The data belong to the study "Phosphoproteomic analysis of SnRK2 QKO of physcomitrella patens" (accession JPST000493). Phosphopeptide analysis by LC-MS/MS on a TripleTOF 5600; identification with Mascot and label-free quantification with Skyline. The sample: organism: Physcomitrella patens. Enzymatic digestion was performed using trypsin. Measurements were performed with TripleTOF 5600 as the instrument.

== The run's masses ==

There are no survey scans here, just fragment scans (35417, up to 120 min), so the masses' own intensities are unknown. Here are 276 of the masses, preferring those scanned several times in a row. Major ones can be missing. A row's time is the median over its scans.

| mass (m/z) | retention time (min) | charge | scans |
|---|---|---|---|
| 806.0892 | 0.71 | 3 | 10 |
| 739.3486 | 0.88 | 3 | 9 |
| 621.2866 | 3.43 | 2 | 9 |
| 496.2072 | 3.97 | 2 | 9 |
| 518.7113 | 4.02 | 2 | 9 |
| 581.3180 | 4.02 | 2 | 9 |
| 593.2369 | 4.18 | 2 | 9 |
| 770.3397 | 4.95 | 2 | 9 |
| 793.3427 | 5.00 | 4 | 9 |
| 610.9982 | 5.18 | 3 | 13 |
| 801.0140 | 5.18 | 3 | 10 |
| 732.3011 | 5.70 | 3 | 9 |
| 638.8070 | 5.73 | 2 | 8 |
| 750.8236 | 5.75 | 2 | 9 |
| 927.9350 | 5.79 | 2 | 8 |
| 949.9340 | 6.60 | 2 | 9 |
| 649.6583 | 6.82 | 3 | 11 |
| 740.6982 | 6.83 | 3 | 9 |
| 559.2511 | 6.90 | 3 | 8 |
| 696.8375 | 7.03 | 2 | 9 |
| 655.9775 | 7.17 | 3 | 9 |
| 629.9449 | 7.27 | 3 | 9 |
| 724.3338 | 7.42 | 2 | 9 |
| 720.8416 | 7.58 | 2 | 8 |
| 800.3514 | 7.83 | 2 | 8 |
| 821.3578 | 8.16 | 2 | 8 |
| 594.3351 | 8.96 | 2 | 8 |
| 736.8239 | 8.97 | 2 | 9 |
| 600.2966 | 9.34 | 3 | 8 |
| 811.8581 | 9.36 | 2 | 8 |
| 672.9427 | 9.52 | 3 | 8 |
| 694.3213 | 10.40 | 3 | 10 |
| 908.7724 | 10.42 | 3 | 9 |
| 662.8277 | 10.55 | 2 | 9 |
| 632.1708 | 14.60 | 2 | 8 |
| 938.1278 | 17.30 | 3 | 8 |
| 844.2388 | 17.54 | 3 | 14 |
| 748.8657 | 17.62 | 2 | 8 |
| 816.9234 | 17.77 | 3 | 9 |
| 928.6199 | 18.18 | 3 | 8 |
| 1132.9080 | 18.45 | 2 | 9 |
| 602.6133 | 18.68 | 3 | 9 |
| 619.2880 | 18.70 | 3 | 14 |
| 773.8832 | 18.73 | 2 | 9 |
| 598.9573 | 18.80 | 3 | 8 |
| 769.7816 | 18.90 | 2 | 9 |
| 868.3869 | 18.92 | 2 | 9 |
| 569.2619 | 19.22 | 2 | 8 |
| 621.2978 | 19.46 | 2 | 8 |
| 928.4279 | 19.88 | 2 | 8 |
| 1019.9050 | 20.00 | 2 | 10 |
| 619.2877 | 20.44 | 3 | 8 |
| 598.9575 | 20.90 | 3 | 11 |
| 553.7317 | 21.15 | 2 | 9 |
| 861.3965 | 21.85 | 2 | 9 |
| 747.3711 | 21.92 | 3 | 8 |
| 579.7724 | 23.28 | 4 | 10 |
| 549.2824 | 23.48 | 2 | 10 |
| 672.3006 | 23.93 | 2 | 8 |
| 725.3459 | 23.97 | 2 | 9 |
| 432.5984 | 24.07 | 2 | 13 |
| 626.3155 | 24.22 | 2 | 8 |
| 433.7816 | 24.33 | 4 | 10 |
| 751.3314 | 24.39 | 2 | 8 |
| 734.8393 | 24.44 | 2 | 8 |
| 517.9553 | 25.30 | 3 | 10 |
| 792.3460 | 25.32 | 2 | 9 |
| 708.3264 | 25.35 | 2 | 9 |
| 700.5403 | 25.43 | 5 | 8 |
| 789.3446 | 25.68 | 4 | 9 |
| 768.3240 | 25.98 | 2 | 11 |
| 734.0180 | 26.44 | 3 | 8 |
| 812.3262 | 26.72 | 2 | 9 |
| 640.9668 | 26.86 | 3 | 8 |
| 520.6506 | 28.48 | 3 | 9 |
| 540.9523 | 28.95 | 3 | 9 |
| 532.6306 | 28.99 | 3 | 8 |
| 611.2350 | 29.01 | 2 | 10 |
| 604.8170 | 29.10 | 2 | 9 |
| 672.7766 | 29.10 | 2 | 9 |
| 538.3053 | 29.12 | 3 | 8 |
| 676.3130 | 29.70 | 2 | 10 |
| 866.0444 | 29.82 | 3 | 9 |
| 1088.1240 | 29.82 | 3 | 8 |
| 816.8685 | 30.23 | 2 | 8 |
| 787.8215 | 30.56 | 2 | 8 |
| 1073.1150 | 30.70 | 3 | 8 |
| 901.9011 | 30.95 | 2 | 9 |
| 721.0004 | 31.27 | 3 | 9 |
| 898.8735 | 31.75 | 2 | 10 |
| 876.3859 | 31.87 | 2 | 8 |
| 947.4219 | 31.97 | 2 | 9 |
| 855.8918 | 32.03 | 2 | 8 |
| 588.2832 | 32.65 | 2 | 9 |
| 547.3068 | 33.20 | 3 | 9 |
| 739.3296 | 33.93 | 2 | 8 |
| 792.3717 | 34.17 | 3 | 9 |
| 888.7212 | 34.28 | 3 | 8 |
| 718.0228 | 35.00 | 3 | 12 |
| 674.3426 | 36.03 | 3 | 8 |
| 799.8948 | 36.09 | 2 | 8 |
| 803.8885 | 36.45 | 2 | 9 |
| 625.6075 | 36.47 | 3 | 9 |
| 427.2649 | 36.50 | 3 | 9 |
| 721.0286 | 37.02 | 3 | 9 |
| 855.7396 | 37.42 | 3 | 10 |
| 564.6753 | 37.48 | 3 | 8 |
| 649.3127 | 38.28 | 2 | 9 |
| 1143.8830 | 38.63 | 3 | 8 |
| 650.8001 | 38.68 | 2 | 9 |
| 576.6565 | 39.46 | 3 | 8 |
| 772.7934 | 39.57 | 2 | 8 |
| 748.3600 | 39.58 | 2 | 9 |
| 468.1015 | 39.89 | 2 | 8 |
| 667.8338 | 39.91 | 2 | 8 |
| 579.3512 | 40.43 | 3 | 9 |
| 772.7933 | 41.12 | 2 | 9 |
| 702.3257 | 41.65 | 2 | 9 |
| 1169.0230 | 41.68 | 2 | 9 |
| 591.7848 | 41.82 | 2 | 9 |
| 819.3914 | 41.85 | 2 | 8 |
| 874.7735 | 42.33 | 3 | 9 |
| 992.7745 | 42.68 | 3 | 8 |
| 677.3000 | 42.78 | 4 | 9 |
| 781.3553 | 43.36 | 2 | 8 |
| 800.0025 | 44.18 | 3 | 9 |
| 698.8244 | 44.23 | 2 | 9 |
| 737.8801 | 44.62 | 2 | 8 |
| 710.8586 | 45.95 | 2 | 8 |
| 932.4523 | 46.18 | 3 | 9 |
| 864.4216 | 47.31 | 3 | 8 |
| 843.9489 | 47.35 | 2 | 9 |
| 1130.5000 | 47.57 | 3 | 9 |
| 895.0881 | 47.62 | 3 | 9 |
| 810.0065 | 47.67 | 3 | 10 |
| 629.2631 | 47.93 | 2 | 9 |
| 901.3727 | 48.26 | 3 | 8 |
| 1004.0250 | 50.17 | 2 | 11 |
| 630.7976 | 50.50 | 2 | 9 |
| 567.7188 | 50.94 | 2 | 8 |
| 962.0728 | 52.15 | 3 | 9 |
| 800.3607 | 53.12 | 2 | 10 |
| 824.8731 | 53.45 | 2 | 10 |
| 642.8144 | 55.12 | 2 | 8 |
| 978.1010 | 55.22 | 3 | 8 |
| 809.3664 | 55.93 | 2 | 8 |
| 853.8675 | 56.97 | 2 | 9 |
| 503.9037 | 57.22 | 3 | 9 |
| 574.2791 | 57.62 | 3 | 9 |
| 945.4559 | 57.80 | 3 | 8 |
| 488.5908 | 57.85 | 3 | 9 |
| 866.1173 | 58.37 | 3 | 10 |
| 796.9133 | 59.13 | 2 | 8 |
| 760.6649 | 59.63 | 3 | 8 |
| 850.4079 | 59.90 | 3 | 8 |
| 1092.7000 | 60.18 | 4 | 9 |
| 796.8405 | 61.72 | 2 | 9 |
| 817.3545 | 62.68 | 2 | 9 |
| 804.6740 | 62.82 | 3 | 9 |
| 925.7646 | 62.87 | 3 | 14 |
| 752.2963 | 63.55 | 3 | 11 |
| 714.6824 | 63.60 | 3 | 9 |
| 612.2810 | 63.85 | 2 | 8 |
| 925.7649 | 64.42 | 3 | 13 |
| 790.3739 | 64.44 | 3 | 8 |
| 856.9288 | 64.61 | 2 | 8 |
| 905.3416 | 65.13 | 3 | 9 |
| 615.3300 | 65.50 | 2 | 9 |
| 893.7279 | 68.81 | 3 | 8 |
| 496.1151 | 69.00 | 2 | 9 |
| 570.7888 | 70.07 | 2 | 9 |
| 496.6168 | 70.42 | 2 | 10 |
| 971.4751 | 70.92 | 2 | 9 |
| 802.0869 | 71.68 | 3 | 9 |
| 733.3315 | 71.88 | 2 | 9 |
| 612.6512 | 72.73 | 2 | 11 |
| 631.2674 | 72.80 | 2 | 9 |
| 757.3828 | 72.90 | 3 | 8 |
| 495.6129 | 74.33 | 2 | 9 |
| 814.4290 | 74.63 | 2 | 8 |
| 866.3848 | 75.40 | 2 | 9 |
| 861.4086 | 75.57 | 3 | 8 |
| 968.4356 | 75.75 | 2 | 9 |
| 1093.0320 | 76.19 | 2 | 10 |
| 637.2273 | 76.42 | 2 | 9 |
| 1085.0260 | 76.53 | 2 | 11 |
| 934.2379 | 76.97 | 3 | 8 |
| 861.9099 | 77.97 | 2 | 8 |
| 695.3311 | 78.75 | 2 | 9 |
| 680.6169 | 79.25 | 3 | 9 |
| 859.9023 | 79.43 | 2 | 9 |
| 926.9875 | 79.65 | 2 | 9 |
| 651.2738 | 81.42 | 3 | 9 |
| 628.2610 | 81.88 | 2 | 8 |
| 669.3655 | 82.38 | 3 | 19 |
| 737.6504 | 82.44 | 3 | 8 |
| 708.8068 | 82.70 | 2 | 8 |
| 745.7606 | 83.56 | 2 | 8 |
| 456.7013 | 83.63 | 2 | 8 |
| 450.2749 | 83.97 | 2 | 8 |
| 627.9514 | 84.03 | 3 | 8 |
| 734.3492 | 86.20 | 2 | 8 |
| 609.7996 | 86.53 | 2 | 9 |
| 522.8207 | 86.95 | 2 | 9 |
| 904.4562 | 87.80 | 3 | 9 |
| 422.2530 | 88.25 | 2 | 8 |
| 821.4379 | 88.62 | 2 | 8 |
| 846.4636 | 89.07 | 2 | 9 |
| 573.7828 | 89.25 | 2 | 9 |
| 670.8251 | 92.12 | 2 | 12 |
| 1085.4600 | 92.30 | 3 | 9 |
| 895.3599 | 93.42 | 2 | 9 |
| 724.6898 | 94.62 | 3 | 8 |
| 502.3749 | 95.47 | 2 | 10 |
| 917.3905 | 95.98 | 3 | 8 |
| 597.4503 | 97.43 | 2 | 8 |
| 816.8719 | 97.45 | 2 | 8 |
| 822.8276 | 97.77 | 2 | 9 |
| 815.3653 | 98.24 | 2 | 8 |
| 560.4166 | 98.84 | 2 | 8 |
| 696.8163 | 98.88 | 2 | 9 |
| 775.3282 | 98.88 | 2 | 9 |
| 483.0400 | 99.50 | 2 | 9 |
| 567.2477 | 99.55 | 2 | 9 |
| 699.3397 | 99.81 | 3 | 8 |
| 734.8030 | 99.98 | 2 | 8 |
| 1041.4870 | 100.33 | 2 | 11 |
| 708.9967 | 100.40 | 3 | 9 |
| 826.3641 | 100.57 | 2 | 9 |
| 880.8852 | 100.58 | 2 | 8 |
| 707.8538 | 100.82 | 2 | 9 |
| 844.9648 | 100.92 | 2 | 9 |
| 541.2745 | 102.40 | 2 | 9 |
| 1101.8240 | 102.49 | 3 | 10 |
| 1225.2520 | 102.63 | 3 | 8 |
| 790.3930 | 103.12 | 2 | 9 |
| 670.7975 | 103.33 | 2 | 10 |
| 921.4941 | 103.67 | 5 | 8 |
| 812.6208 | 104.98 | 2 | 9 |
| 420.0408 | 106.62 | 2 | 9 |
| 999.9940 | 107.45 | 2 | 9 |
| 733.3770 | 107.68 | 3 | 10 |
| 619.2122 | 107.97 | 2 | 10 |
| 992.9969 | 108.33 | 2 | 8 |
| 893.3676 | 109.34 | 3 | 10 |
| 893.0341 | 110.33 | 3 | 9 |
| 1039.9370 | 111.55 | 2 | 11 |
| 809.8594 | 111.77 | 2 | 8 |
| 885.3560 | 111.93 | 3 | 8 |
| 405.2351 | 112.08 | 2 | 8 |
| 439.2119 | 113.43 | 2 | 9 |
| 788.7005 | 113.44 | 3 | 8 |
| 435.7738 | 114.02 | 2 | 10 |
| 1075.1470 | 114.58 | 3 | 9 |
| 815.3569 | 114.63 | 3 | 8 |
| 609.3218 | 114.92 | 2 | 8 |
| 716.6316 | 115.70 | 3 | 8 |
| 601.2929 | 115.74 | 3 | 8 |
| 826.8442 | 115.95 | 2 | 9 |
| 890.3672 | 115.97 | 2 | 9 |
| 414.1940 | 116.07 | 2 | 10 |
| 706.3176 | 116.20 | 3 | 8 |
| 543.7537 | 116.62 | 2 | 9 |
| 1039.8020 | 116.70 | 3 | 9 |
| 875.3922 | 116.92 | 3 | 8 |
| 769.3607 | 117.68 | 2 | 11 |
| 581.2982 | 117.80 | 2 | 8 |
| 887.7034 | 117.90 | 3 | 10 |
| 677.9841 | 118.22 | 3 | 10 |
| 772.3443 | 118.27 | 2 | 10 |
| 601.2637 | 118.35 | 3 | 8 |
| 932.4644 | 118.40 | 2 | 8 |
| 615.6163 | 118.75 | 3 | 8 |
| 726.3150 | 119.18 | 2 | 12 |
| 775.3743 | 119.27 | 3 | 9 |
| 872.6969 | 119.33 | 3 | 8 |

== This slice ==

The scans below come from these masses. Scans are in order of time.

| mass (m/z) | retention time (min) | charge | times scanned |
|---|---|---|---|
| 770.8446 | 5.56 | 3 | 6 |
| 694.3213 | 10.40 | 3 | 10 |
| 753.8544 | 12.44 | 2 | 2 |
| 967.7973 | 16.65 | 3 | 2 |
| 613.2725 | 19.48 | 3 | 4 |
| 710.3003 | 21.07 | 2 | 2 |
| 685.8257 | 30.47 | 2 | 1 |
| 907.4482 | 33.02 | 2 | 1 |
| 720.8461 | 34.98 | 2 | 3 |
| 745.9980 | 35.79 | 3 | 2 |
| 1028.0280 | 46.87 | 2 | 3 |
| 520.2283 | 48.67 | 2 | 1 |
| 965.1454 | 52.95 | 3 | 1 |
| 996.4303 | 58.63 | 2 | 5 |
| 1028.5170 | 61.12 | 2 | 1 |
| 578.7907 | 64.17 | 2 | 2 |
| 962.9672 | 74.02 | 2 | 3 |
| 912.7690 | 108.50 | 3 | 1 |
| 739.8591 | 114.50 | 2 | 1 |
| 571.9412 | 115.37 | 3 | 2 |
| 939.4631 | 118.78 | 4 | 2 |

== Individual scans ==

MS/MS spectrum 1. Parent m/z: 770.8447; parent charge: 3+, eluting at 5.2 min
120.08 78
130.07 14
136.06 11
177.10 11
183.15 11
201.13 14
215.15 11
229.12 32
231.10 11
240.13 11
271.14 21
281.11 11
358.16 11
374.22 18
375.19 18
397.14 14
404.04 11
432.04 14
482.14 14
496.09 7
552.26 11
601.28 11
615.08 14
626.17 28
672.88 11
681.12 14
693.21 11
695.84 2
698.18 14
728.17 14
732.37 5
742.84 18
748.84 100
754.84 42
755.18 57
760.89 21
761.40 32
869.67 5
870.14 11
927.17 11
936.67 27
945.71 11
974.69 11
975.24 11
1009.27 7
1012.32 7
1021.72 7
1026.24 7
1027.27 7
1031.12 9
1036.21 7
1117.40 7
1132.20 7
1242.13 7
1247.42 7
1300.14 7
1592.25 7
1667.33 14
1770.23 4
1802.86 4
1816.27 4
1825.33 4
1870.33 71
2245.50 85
Ions assigned: none
Sequence: unknown

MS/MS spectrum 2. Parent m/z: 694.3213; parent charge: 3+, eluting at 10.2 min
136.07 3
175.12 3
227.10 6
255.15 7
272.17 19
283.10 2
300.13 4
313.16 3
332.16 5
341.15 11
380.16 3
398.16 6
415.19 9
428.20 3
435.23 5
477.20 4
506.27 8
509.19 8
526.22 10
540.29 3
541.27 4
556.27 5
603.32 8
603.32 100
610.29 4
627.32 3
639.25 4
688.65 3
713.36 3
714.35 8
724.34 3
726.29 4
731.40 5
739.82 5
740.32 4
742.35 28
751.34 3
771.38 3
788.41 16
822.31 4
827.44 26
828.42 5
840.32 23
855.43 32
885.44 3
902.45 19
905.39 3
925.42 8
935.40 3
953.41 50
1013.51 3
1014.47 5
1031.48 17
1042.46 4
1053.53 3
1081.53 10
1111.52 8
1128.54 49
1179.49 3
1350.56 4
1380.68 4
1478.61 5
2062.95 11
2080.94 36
Ions assigned: y1 +R = 175.12, y2 +P = 272.17, y3 +Y = 435.23, y4 +A = 506.27, y5 +P = 603.32, y6 +Q = 731.40, y7 +G = 788.41, y8 +N = 902.45, y9 +E = 1031.48, y10 +P = 1128.54, b5 = 639.25, b6 +S = 726.29, b7 +N = 840.32, b8 +L = 953.41, b8²⁺ = 477.20, b10 +PE = 1179.49, b12 +NG = 1350.56, b13 +Q = 1478.61, b13²⁺ = 739.82, b16²⁺ +PAY = 905.39, y2-NH3 = 255.15, y6-NH3 = 714.35, y7-NH3 = 771.38, y8-NH3 = 885.44, y9-NH3 = 1014.47, y10-NH3 = 1111.52, y10-NH3²⁺ = 556.27, b5-H3PO4 = 541.27, b7-H3PO4 = 742.35, b7-H2O = 822.31, b8-H3PO4 = 855.43, b8-H2O = 935.40, b10-H3PO4 = 1081.53, p-NH3³⁺ = 688.65, p = 2080.94, int PE = 227.10, int NGQ = 300.13, int PAY = 332.16, int PEN = 341.15, int PENG = 398.16, Y immonium = 136.07
Sequence: S(ph)DSRLSNLPENGQPAYPR
ID confidence: 55%
Other candidates: SDS(ph)RLSNLPENGQPAYPR (prob. 45%)
The fragments leave the site open.

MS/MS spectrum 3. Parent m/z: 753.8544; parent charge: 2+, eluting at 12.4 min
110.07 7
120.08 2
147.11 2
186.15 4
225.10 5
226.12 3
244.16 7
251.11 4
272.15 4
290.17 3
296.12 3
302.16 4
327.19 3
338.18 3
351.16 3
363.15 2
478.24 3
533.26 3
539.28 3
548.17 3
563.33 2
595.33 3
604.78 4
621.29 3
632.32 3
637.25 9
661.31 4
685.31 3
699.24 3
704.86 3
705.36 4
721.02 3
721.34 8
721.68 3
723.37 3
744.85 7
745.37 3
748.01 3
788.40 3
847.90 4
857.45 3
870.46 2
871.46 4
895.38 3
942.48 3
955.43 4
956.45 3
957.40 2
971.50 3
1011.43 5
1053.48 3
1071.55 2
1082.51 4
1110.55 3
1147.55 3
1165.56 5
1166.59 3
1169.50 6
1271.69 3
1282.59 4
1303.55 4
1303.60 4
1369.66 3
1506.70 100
Ions assigned: y1 +K = 147.11, y2 +P = 244.16, y5 +PDT(ph) = 637.25, y10 = 1169.50, y11 +I = 1282.59, y12 +S = 1369.66, y12²⁺ = 685.31, b2 +HS = 225.10, b3 +I = 338.18, b7 = 723.37, b8 +F = 870.46, b10 +PD = 1082.51, y5-H3PO4 = 539.28, y10-H3PO4 = 1071.55, b5-H2O = 478.24, b7-H2O = 705.36, b10-NH3²⁺ = 533.26, b11-H3PO4 = 1165.56, p-H3PO4²⁺ = 704.86, p-H2O²⁺ = 744.85, H immonium = 110.07, F immonium = 120.08
Sequence: HSISAVQFPDT(ph)PK
ID confidence: 99%

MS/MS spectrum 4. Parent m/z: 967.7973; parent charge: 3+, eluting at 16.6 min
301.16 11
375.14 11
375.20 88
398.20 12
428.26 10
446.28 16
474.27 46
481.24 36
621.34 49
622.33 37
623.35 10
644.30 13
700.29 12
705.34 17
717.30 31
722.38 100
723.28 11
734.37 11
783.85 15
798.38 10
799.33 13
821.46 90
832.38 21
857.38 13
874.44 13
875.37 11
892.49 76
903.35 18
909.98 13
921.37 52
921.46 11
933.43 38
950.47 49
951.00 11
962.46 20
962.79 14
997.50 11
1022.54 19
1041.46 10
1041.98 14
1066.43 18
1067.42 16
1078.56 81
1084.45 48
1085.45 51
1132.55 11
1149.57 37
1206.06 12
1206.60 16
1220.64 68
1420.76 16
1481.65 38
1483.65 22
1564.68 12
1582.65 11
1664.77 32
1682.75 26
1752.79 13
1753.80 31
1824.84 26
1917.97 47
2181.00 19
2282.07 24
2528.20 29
Ions assigned: y3 +NNK = 375.20, y4 +V = 474.27, y5 +F = 621.34, y6 +T = 722.38, y7 +V = 821.46, y8 +A = 892.49, y10 +GE = 1078.56, y11 +A = 1149.57, y12 +A = 1220.64, y14 +TV = 1420.76, y24²⁺ = 1206.60, b4 = 375.14, b8 = 717.30, b10 +GF = 921.37, b11 +Y = 1084.45, b15 = 1481.65, b18 +TVA = 1752.79, y6-NH3 = 705.34, y11-NH3 = 1132.55, b10-H2O = 903.35, b11-H2O = 1066.43, b16-H2O = 1564.68, b17-NH3 = 1664.77, b11 13C = 1085.45
Sequence: MGADDGGLGFYPSNVTVAAGEAVTFVNNK
ID confidence: 99%

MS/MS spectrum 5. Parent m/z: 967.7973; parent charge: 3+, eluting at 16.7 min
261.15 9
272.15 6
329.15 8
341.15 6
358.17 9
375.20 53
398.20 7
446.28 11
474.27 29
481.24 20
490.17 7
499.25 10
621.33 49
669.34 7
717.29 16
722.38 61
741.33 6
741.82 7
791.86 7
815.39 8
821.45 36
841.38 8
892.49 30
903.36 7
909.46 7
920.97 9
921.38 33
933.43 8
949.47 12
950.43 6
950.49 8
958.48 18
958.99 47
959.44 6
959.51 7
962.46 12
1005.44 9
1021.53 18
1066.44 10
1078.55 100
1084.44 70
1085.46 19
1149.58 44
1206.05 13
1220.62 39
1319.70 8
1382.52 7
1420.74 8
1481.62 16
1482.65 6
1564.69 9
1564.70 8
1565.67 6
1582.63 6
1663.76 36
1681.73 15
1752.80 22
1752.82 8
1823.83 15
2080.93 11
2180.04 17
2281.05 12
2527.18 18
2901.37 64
Same precursor as scan 4 and at about the same time. The peaks in common include scan 4's y5, y6, y7, y8, y10, y11, y12 and y14.
Ions assigned: y2 +NK = 261.15, y3 +N = 375.20, y4 +V = 474.27, y5 +F = 621.33, y6 +T = 722.38, y7 +V = 821.45, y8 +A = 892.49, y9 +E = 1021.53, y10 +G = 1078.55, y11 +A = 1149.58, y12 +A = 1220.62, y13 +V = 1319.70, y14 +T = 1420.74, y18²⁺ = 909.46, b8 = 717.29, b10 +GF = 921.38, b11 +Y = 1084.44, b15 = 1481.62, b17 +TV = 1681.73, b18 +A = 1752.80, b19 +A = 1823.83, b22 +GEA = 2080.93, b23 +V = 2180.04, b24 +T = 2281.05, b26 +FV = 2527.18, y3-NH3 = 358.17, b10-H2O = 903.36, b11-H2O = 1066.44, b16-H2O = 1564.69, b16-NH3 = 1565.67, b17-H2O = 1663.76, p = 2901.37, int AAGE = 329.15, int PSNV = 398.20, int LGFY = 481.24, int PSNVT = 499.25
Sequence: MGADDGGLGFYPSNVTVAAGEAVTFVNNK
ID confidence: 99%

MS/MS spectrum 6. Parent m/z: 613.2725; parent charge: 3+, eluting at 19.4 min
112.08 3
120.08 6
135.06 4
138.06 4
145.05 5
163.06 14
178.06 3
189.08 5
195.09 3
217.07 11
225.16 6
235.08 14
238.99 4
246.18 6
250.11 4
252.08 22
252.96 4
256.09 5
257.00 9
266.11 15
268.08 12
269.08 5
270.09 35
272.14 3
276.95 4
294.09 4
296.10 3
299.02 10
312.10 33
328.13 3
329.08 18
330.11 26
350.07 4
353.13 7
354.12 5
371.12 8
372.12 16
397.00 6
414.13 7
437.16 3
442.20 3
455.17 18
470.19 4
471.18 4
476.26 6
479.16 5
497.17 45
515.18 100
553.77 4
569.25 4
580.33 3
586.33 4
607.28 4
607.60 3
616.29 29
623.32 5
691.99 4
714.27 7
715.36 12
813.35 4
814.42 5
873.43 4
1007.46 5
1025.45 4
Ions assigned: y2 +VK = 246.18, y6 = 714.27, y7 +V = 813.35, b2 +GH = 195.09, b5 +APL = 476.26, b6 +F = 623.32, b10 = 1025.45, y6-H3PO4 = 616.29, y7-H3PO4 = 715.36, y9-H3PO4 = 873.43, b10-H2O = 1007.46, b11-H2O²⁺ = 553.77, p-NH3³⁺ = 607.60
Sequence: GHAPLFEDGTVGS(ph)EDVK
ID confidence: 90%

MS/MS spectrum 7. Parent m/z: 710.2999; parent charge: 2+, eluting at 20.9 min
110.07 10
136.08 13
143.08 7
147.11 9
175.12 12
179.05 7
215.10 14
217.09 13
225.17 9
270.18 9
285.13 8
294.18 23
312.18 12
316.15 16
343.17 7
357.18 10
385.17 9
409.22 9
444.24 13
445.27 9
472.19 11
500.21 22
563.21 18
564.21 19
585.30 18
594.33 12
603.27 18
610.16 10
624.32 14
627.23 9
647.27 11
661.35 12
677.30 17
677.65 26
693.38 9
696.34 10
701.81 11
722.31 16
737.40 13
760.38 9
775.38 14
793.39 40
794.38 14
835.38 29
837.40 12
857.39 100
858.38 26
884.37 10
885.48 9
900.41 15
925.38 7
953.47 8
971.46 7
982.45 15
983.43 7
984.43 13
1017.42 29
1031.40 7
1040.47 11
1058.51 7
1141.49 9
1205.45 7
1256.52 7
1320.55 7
Ions assigned: y1 +K = 147.11, y2 +F = 294.18, y7 = 857.39, y8 +C(cam) = 1017.42, y11 +DTS = 1320.55, b2 +VD = 215.10, b3 +T = 316.15, b5 +SC(cam) = 563.21, y7-CH4SO = 793.39, y8-H2O²⁺ = 500.21, y11-CH4SO = 1256.52, b4-H2O = 385.17, int PGM(ox)FD = 564.21
Sequence: VDTSC(cam)PGM(ox)FDFK
ID confidence: 99%

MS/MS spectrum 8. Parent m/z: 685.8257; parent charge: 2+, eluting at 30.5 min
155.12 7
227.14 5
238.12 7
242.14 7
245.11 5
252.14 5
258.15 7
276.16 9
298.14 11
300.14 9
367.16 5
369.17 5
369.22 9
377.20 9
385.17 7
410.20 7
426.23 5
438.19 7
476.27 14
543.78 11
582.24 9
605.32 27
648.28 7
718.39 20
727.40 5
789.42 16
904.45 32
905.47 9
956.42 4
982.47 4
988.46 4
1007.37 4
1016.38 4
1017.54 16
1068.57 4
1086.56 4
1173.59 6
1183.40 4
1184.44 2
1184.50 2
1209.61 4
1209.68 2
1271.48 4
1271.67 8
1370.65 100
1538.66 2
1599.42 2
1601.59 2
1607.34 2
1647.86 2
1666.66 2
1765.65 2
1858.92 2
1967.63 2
Ions assigned: y2 +EK = 276.16, y3 +T = 377.20, y4 +V = 476.27, y5 +E = 605.32, y6 +L = 718.39, y7 +A = 789.42, y8 +D = 904.45, y9 +L = 1017.54, y2-H2O = 258.15, y10-H3PO4 = 1086.56, y10-H3PO4²⁺ = 543.78, y11-H3PO4 = 1173.59
Sequence: VSS(ph)LDALEVTEK
ID confidence: 85%
Other candidates: VS(ph)SLDALEVTEK (prob. 15%)
The fragments leave the site open.

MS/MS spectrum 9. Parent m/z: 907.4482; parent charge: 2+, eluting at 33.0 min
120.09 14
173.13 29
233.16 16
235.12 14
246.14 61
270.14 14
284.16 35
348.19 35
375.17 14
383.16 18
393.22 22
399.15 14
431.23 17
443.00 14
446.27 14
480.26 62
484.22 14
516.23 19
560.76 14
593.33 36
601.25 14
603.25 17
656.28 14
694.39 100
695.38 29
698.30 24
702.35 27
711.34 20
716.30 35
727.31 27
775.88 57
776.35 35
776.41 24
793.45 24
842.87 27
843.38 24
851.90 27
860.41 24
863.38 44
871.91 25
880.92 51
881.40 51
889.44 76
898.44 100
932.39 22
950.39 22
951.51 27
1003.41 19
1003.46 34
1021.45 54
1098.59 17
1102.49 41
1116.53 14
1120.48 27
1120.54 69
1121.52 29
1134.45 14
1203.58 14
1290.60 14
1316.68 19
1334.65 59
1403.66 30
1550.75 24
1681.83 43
Ions assigned: y2 +LN = 246.14, y3 +F = 393.22, y5 +LS = 593.33, y6 +T = 694.39, y7 +V = 793.45, y9 +SA = 951.51, y10 +F = 1098.59, b5 = 516.23, b7 +AE = 716.30, b8 +F = 863.38, b10 +SA = 1021.45, b11 +V = 1120.54, b13 +TL = 1334.65, b16 +SFL = 1681.83, y7-NH3 = 776.41, b7-H2O = 698.30, b9-H2O = 932.39, b11-H2O = 1102.49, b14-H2O = 1403.66, b15-H2O = 1550.75, a2 = 173.13, p-H2O²⁺ = 898.44
Sequence: TVAEDAEFSAVTLSFLN
ID confidence: 99%

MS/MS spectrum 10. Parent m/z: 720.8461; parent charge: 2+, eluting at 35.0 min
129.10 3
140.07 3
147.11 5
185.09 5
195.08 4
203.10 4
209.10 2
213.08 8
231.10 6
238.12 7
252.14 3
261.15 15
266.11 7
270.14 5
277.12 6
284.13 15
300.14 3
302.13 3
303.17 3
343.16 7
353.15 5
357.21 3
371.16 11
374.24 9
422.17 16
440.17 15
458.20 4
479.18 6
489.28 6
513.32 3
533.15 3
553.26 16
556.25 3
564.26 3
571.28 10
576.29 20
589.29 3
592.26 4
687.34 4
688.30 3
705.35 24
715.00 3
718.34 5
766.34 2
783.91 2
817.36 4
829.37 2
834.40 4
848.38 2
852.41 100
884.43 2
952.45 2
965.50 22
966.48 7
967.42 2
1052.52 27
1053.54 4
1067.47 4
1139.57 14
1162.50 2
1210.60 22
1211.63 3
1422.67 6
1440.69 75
Ions assigned: y1 +K = 147.11, y2 +N = 261.15, y3 +I = 374.24, y4 +D = 489.28, y5 +S = 576.29, y6 +E = 705.35, y7 +F = 852.41, y8 +I = 965.50, y9 +S = 1052.52, y10 +S = 1139.57, y11 +A = 1210.60, b2 +ET = 231.10, b3 +A = 302.13, b6 +SSI = 589.29, y1-H2O = 129.10, y6-H2O = 687.34, y6-NH3 = 688.30, y7-H2O = 834.40, b2-H2O = 213.08, b3-H2O = 284.13, b4-H2O = 371.16, b5-H2O = 458.20, b6-H2O = 571.28, b7-H2O = 718.34, b11-H2O = 1162.50, a2 = 203.10, p = 1440.69, int FE = 277.12, int DIN = 343.16, int FESD = 479.18
Sequence: ETASSIFESDINK
ID confidence: 99%

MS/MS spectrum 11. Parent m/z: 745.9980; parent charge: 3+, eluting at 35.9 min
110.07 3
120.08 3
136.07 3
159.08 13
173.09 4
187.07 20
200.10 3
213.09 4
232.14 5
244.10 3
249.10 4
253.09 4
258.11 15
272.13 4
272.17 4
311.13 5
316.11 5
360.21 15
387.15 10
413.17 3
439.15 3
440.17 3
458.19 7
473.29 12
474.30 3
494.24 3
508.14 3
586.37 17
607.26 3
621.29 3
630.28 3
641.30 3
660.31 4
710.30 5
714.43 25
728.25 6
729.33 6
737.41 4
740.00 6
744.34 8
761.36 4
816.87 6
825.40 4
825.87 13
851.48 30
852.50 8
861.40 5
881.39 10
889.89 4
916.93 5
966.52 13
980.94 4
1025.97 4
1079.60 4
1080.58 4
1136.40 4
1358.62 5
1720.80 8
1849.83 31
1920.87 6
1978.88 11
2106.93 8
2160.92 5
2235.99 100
Ions assigned: y2 +GR = 232.14, y3 +Q = 360.21, y4 +I = 473.29, y5 +L = 586.37, y6 +Q = 714.43, y7 +H = 851.48, y8 +D = 966.52, y9 +L = 1079.60, y10²⁺ +C(gsh) = 744.34, y11²⁺ +Y = 825.87, y12²⁺ +Q = 889.89, y13 +A = 1849.83, y14 +E = 1978.88, b2 +DA = 187.07, b3 +A = 258.11, b4 +E = 387.15, b5 +A = 458.19, y11-H2O²⁺ = 816.87, y12-NH3²⁺ = 881.39, y14-H2O²⁺ = 980.94, b5-H2O = 440.17, a2 = 159.08, p-H2O³⁺ = 740.00, p = 2235.99, int AQ = 200.10, int LDHQ = 494.24, H immonium = 110.07
Sequence: DAAEAQYC(gsh)LDHQLIQGR
ID confidence: 90%

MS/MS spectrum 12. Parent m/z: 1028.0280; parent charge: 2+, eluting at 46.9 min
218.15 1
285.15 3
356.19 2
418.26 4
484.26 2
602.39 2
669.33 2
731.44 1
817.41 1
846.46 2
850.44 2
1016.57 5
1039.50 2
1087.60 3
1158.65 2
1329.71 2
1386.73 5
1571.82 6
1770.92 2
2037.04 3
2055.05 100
Ions assigned: y2 +AK = 218.15, y4 +TV = 418.26, y6 +AL = 602.39, y7 +E = 731.44, y8 +D = 846.46, y10 +GI = 1016.57, y11 +A = 1087.60, y12 +A = 1158.65, y14 +GN = 1329.71, y15 +G = 1386.73, y17 +GQ = 1571.82, y18²⁺ +Q = 850.44, y19 +A = 1770.92, b3 +NGL = 285.15, b4 +A = 356.19, b5 +Q = 484.26, b7 +GQ = 669.33, b12 = 1039.50, p = 2055.05
Sequence: NGLAQGQGGNAAGIDEALTVAK
ID confidence: 99%

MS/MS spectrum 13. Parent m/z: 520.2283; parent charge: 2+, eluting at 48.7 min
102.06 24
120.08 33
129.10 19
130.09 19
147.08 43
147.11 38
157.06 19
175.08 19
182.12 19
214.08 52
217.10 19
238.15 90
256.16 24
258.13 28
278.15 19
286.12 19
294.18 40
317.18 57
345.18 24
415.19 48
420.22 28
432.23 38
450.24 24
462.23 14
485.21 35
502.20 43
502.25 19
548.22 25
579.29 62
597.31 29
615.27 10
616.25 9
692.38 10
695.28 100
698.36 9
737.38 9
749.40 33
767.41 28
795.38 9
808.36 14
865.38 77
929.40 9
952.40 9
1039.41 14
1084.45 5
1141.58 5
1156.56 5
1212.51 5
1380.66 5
Ions assigned: y1 +K = 147.11, y2 +F = 294.18, y4 +S(ph)S = 548.22, y5 +F = 695.28, y6 +L = 808.36, y7 +G = 865.38, y8 +S = 952.40, b4 = 345.18, y1-H2O = 129.10, y1-NH3 = 130.09, y4-H3PO4 = 450.24, y5-H3PO4 = 597.31, y7-H3PO4 = 767.41, b2-H2O = 157.06, b3-H2O = 214.08, b8-H3PO4 = 795.38, a4 = 317.18, F immonium = 120.08
Sequence: SSGLFS(ph)SFK
ID confidence: 55%
Other candidates: SSGLFSS(ph)FK (prob. 40%)
The fragments leave the site open.

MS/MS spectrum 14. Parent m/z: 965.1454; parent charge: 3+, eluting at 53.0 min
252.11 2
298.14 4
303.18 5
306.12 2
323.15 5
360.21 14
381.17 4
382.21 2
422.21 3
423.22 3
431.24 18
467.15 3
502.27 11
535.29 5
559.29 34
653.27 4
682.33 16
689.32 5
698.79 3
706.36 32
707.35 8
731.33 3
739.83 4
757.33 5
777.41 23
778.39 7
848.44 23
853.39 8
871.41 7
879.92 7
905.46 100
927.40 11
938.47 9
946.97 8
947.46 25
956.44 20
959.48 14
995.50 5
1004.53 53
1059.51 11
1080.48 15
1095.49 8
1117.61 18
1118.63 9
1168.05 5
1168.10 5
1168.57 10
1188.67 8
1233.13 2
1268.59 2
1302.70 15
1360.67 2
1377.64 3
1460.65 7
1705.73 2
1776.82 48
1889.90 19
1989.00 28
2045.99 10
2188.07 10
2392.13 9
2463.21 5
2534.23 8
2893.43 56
Ions assigned: y2 +QR = 303.18, y3 +G = 360.21, y4 +A = 431.24, y5 +A = 502.27, y6 +G = 559.29, y7 +F = 706.36, y8 +A = 777.41, y9 +A = 848.44, y10 +G = 905.46, y11 +V = 1004.53, y12 +L = 1117.61, y13 +A = 1188.67, y14 +N = 1302.70, b2 +NH = 252.11, b3 +A = 323.15, b4 +V = 422.21, b5 +I = 535.29, b6 +M(ox) = 682.33, b10 = 1080.48, b14²⁺ = 739.83, b16²⁺ +LN = 853.39, b17 +A = 1776.82, b18 +L = 1889.90, b19 +V = 1989.00, b20 +G = 2045.99, b22 +AA = 2188.07, b24 +FG = 2392.13, b25 +A = 2463.21, b26 +A = 2534.23, y7-NH3 = 689.32, b3-NH3 = 306.12, b9-H2O = 947.46, b14-H2O = 1460.65, b14-NH3²⁺ = 731.33, b17-H2O²⁺ = 879.92, p-NH3³⁺ = 959.48, p = 2893.43
Sequence: NHAVIM(ox)PDADPEATLNALVGAAFGAAGQR
ID confidence: 99%

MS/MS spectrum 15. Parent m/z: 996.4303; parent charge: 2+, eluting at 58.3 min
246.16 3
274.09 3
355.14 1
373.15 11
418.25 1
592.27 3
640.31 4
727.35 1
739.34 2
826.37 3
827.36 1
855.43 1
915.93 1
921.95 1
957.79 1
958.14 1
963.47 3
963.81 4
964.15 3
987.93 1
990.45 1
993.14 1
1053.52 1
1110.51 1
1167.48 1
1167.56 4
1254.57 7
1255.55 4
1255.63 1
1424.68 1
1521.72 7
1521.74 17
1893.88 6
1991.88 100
Ions assigned: y2 +AR = 246.16, y6 = 592.27, y7 +F = 739.34, y8 +S = 826.37, y11 +GNL = 1110.51, y12 +G = 1167.56, y13 +S = 1254.57, y15 +GL = 1424.68, y16 +P = 1521.72, b3-H3PO4 = 274.09, b4-H3PO4 = 373.15, b7-H3PO4 = 640.31, b8-H3PO4 = 727.35, p-NH3²⁺ = 987.93
Sequence: M(ox)GS(ph)VPGLSGGNLSFSGSDAR
ID confidence: 99%

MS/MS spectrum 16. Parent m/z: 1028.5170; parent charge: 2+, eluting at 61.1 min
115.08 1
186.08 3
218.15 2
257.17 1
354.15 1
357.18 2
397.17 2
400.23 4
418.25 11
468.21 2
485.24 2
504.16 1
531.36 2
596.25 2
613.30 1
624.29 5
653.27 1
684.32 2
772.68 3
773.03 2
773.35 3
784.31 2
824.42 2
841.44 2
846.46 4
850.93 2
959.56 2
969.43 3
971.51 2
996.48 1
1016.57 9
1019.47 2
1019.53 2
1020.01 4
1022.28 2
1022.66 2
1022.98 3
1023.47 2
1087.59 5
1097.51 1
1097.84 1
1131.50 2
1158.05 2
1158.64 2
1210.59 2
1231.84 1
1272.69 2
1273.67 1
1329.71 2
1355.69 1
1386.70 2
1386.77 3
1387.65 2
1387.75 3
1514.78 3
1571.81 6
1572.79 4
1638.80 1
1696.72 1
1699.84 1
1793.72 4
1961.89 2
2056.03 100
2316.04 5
Compared with scan 12, the neutral mass is about 0.98 Da heavier. Shared peaks include scan 12's y2, y8, y10, y11, y12, y14 and y17. Shifted by that mass: scan 12's b4 to 357.18, b5 to 485.24.
Ions assigned: y2 +AK = 218.15, y5 +LTV = 531.36, y8 +DEA = 846.46, y9 +I = 959.56, y10 +G = 1016.57, y11 +A = 1087.59, y12 +A = 1158.64, y13 +N = 1272.69, y14 +G = 1329.71, y15 +G = 1386.70, y16 +Q = 1514.78, y17 +G = 1571.81, y18 +Q = 1699.84, b4 = 357.18, b5 +Q = 485.24, b11 = 969.43, b13 +AG = 1097.51, b14 +I = 1210.59, b18 = 1638.80, y18-H2O²⁺ = 841.44, b5-NH3 = 468.21, b12-NH3 = 1023.47, p-H2O²⁺ = 1019.53, p-NH3²⁺ = 1020.01, p = 2056.03
Sequence: N(deam)GLAQGQGGNAAGIDEALTVAK
ID confidence: 85%

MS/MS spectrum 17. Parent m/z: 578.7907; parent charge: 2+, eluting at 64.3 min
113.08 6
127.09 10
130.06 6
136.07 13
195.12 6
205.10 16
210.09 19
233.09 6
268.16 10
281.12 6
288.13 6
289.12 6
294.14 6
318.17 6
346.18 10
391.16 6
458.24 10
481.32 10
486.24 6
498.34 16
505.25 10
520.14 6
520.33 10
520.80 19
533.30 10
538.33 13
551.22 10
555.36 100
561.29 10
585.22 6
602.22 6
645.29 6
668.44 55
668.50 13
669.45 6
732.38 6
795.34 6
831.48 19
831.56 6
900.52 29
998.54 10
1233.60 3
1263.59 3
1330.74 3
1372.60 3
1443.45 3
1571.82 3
Ions assigned: y4 = 498.34, y5 +G = 555.36, y6 +L = 668.44, b5 = 602.22, y4-NH3 = 481.32, y5-NH3 = 538.33, y8-H3PO4 = 900.52, b4-H3PO4 = 391.16, int LGP = 268.16, Y immonium = 136.07
Sequence: GTS(ph)YLGPLIR
ID confidence: 80%
Other candidates: GT(ph)SYLGPLIR (prob. 10%)
The fragments leave the site open.

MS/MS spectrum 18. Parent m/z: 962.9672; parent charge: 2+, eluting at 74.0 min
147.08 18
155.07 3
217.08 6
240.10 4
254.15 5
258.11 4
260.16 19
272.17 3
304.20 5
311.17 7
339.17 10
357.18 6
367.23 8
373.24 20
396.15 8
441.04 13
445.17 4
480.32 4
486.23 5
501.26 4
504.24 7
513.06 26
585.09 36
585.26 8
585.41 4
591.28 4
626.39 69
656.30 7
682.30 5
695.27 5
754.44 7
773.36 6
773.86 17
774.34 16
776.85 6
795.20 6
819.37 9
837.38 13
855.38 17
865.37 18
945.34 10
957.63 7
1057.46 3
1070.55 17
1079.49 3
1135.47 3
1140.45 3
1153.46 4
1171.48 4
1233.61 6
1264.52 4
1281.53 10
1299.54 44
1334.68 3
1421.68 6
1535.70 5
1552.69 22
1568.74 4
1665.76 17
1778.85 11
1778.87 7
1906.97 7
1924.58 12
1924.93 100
Ions assigned: y1 +Q = 147.08, y2 +I = 260.16, y3 +L = 373.24, y6 +PGV = 626.39, y7 +Q = 754.44, y10 +SDN = 1070.55, y11 +Y = 1233.61, y12 +T = 1334.68, y13 +S = 1421.68, y14 +F = 1568.74, b2 +EQ = 258.11, b3 +V = 357.18, b4 +F = 504.24, b5 +S = 591.28, b7 +TY = 855.38, b9 +SD = 1057.46, b10 +N = 1171.48, b11 +Q = 1299.54, b14 +PGV = 1552.69, b15 +L = 1665.76, b16 +I = 1778.85, b2-H2O = 240.10, b3-H2O = 339.17, b4-H2O = 486.23, b7-H2O = 837.38, b10-H2O = 1153.46, b11-H2O = 1281.53, p = 1924.93, int PGV = 254.15, int PGVL = 367.23
Sequence: EQVFSTYSDNQPGVLIQ
ID confidence: 99%

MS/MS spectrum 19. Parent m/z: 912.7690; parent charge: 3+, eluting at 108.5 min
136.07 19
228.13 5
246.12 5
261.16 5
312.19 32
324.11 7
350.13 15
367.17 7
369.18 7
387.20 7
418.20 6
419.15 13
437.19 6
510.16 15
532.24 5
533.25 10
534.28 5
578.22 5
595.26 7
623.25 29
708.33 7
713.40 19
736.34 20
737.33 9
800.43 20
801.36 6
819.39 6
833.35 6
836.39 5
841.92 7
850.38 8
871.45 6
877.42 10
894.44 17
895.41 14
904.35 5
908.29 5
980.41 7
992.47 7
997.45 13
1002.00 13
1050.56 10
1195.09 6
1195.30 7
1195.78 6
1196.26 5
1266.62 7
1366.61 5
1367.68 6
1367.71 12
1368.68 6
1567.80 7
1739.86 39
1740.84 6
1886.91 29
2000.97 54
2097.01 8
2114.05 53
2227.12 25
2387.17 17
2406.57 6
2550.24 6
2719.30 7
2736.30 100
Ions assigned: y2 +NK = 261.16, y7 = 713.40, y8 +S = 800.43, y10 +HI = 1050.56, y13 +TTD = 1367.68, y15 +SI = 1567.80, y16²⁺ +D = 841.92, y17 +G = 1739.86, y18 +F = 1886.91, y19 +N = 2000.97, y20 +L = 2114.05, y21 +L = 2227.12, y22 +C(cam) = 2387.17, y23 +Y = 2550.24, b3 +DAY = 350.13, b4 +C(cam) = 510.16, b5 +L = 623.25, b6 +L = 736.34, b7 +N = 850.38, b8 +F = 997.45, y19-NH3²⁺ = 992.47, y20-NH3 = 2097.01, y23-H2O²⁺ = 1266.62, b7-NH3 = 833.35, b8-NH3 = 980.41, a5 = 595.26, p = 2736.30, Y immonium = 136.07, y13 13C = 1368.68
Sequence: DAYC(cam)LLNFGDSITTDHISPAGNINK
ID confidence: 99%

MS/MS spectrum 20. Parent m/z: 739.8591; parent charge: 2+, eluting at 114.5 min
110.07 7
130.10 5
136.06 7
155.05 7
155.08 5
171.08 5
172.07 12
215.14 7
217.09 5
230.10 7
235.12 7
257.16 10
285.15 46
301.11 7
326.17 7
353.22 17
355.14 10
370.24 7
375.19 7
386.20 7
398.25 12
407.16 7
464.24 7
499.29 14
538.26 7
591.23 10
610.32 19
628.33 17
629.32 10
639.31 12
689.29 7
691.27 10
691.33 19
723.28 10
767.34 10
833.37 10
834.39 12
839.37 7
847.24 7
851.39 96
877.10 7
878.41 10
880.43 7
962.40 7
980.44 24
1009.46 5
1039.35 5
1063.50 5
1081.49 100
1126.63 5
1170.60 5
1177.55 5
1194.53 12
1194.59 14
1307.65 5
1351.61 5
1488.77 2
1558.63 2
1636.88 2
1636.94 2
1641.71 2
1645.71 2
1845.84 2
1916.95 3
Ions assigned: y4 = 538.26, y5 +T = 639.31, y7 +PD = 851.39, y8 +E = 980.44, y9 +T = 1081.49, y10 +I = 1194.59, y11 +L = 1307.65, b2 +GN = 172.07, b3 +L = 285.15, b4 +I = 398.25, b5 +T = 499.29, b6 +E = 628.33, y7-H2O = 833.37, y10-NH3 = 1177.55, b2-NH3 = 155.05, b6-H2O = 610.32, a3 = 257.16, int IT = 215.14
Sequence: GNLITEPDTYNNK
ID confidence: 99%

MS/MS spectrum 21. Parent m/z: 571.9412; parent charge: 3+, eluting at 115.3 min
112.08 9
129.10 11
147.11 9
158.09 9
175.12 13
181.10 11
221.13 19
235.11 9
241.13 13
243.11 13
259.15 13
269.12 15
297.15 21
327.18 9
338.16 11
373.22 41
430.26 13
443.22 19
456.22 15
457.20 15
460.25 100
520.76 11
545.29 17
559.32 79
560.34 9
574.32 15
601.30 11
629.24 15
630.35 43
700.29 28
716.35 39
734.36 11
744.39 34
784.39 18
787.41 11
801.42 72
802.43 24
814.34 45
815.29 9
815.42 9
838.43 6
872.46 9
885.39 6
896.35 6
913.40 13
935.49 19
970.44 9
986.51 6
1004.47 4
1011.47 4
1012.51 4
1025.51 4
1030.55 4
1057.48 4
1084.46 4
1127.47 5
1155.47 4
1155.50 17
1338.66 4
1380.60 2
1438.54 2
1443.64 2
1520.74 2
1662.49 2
Ions assigned: y1 +R = 175.12, y3 +PT = 373.22, y4 +S = 460.25, y5 +V = 559.32, y6 +A = 630.35, y7 +N = 744.39, y8 +G = 801.42, b5 = 629.24, b6 +A = 700.29, b7 +N = 814.34, b8 +V = 913.40, b8²⁺ = 457.20, b10 +GN = 1084.46, b11 +A = 1155.50, y1-NH3 = 158.09, y4-NH3 = 443.22, y8-NH3 = 784.39, b2-NH3 = 241.13, b3-H3PO4 = 327.18, b7-H3PO4 = 716.35, b8-H3PO4 = 815.42, b8-NH3 = 896.35, int GAN = 243.11
Sequence: TRS(ph)FGANVGNAVSPTR
ID confidence: 95%

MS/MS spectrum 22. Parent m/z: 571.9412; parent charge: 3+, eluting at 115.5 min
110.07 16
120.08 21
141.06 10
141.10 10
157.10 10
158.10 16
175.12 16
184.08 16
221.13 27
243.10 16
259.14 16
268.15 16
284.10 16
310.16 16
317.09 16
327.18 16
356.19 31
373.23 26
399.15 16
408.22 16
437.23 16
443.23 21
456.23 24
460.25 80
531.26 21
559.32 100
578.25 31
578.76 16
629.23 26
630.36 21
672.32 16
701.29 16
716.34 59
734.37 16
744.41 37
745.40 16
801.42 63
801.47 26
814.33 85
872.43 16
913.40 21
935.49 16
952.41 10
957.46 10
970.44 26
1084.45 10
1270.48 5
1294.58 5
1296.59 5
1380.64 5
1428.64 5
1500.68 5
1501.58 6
The same precursor as scan 21 and at about the same time. The peaks in common include scan 21's b10, y1, y3, y4, y5, y6, y7 and y8.
Ions assigned: y1 +R = 175.12, y3 +PT = 373.23, y4 +S = 460.25, y5 +V = 559.32, y6 +A = 630.36, y7 +N = 744.41, y8 +G = 801.42, b7 = 814.33, b8 +V = 913.40, b10 +GN = 1084.45, b11²⁺ +A = 578.25, y2-NH3 = 259.14, y3-NH3 = 356.19, y4-NH3 = 443.23, b3-H3PO4 = 327.18, b5-H3PO4 = 531.26, b7-H3PO4 = 716.34, b7-NH3²⁺ = 399.15, b8-H3PO4²⁺ = 408.22, b9-H3PO4 = 872.43, b9-H2O = 952.41, F immonium = 120.08
Sequence: TRS(ph)FGANVGNAVSPTR
ID confidence: 65%
Other candidates: T(ph)RSFGANVGNAVSPTR (prob. 35%)
The fragments leave the site open.

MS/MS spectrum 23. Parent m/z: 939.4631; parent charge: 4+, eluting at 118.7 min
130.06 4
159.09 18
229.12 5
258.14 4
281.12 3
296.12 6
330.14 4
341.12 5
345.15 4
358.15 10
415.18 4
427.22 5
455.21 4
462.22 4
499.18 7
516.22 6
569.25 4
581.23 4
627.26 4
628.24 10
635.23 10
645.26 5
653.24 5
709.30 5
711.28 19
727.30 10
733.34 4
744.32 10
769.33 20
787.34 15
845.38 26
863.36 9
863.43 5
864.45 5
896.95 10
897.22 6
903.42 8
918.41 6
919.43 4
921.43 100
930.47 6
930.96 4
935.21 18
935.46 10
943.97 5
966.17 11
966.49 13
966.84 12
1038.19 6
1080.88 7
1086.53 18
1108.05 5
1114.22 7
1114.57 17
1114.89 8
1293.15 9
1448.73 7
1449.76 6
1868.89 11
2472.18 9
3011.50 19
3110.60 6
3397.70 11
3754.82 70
Ions assigned: y4 = 462.22, y10 = 1086.53, y20²⁺ = 1108.05, y22 +QE = 2472.18, y23²⁺ +I = 1293.15, y26²⁺ +PTL = 1448.73, y26³⁺ = 966.17, y27 +D = 3011.50, y28 +V = 3110.60, y30³⁺ +TE = 1114.22, y31 +G = 3397.70, b3 +GNW = 358.15, b4 +G = 415.18, b5 +T = 516.22, b6 +E = 645.26, b7 +V = 744.32, y2-H2O = 258.14, y17-NH3 = 1868.89, b3-NH3 = 341.12, b6-H2O = 627.26, b6-NH3 = 628.24, b7-NH3 = 727.30, p-NH3⁴⁺ = 935.21, p = 3754.82, W immonium = 159.09, p-NH3⁴⁺ 13C = 935.46
Sequence: GNWGTEVDPTLIQETVEVAKDEEKPAVEVEGEEK
ID confidence: 90%

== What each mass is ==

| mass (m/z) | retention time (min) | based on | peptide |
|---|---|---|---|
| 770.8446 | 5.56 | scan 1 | unknown |
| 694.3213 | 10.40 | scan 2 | S(ph)DSRLSNLPENGQPAYPR (site uncertain) |
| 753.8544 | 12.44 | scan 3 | HSISAVQFPDT(ph)PK |
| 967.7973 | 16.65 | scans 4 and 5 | MGADDGGLGFYPSNVTVAAGEAVTFVNNK |
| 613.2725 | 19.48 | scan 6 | GHAPLFEDGTVGS(ph)EDVK |
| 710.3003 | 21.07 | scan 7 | VDTSC(cam)PGM(ox)FDFK |
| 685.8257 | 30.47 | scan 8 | VSS(ph)LDALEVTEK (site uncertain) |
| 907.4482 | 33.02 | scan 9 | TVAEDAEFSAVTLSFLN |
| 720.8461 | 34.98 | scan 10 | ETASSIFESDINK |
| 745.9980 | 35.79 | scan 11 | DAAEAQYC(gsh)LDHQLIQGR |
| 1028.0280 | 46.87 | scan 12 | NGLAQGQGGNAAGIDEALTVAK |
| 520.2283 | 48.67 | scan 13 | SSGLFS(ph)SFK (site uncertain) |
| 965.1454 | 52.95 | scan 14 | NHAVIM(ox)PDADPEATLNALVGAAFGAAGQR |
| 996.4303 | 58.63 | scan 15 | M(ox)GS(ph)VPGLSGGNLSFSGSDAR |
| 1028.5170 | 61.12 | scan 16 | N(deam)GLAQGQGGNAAGIDEALTVAK |
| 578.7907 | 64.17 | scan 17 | GTS(ph)YLGPLIR (site uncertain) |
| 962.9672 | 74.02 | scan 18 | EQVFSTYSDNQPGVLIQ |
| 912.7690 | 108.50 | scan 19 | DAYC(cam)LLNFGDSITTDHISPAGNINK |
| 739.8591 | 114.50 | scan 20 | GNLITEPDTYNNK |
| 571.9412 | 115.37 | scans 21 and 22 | TRS(ph)FGANVGNAVSPTR |
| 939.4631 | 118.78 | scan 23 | GNWGTEVDPTLIQETVEVAKDEEKPAVEVEGEEK |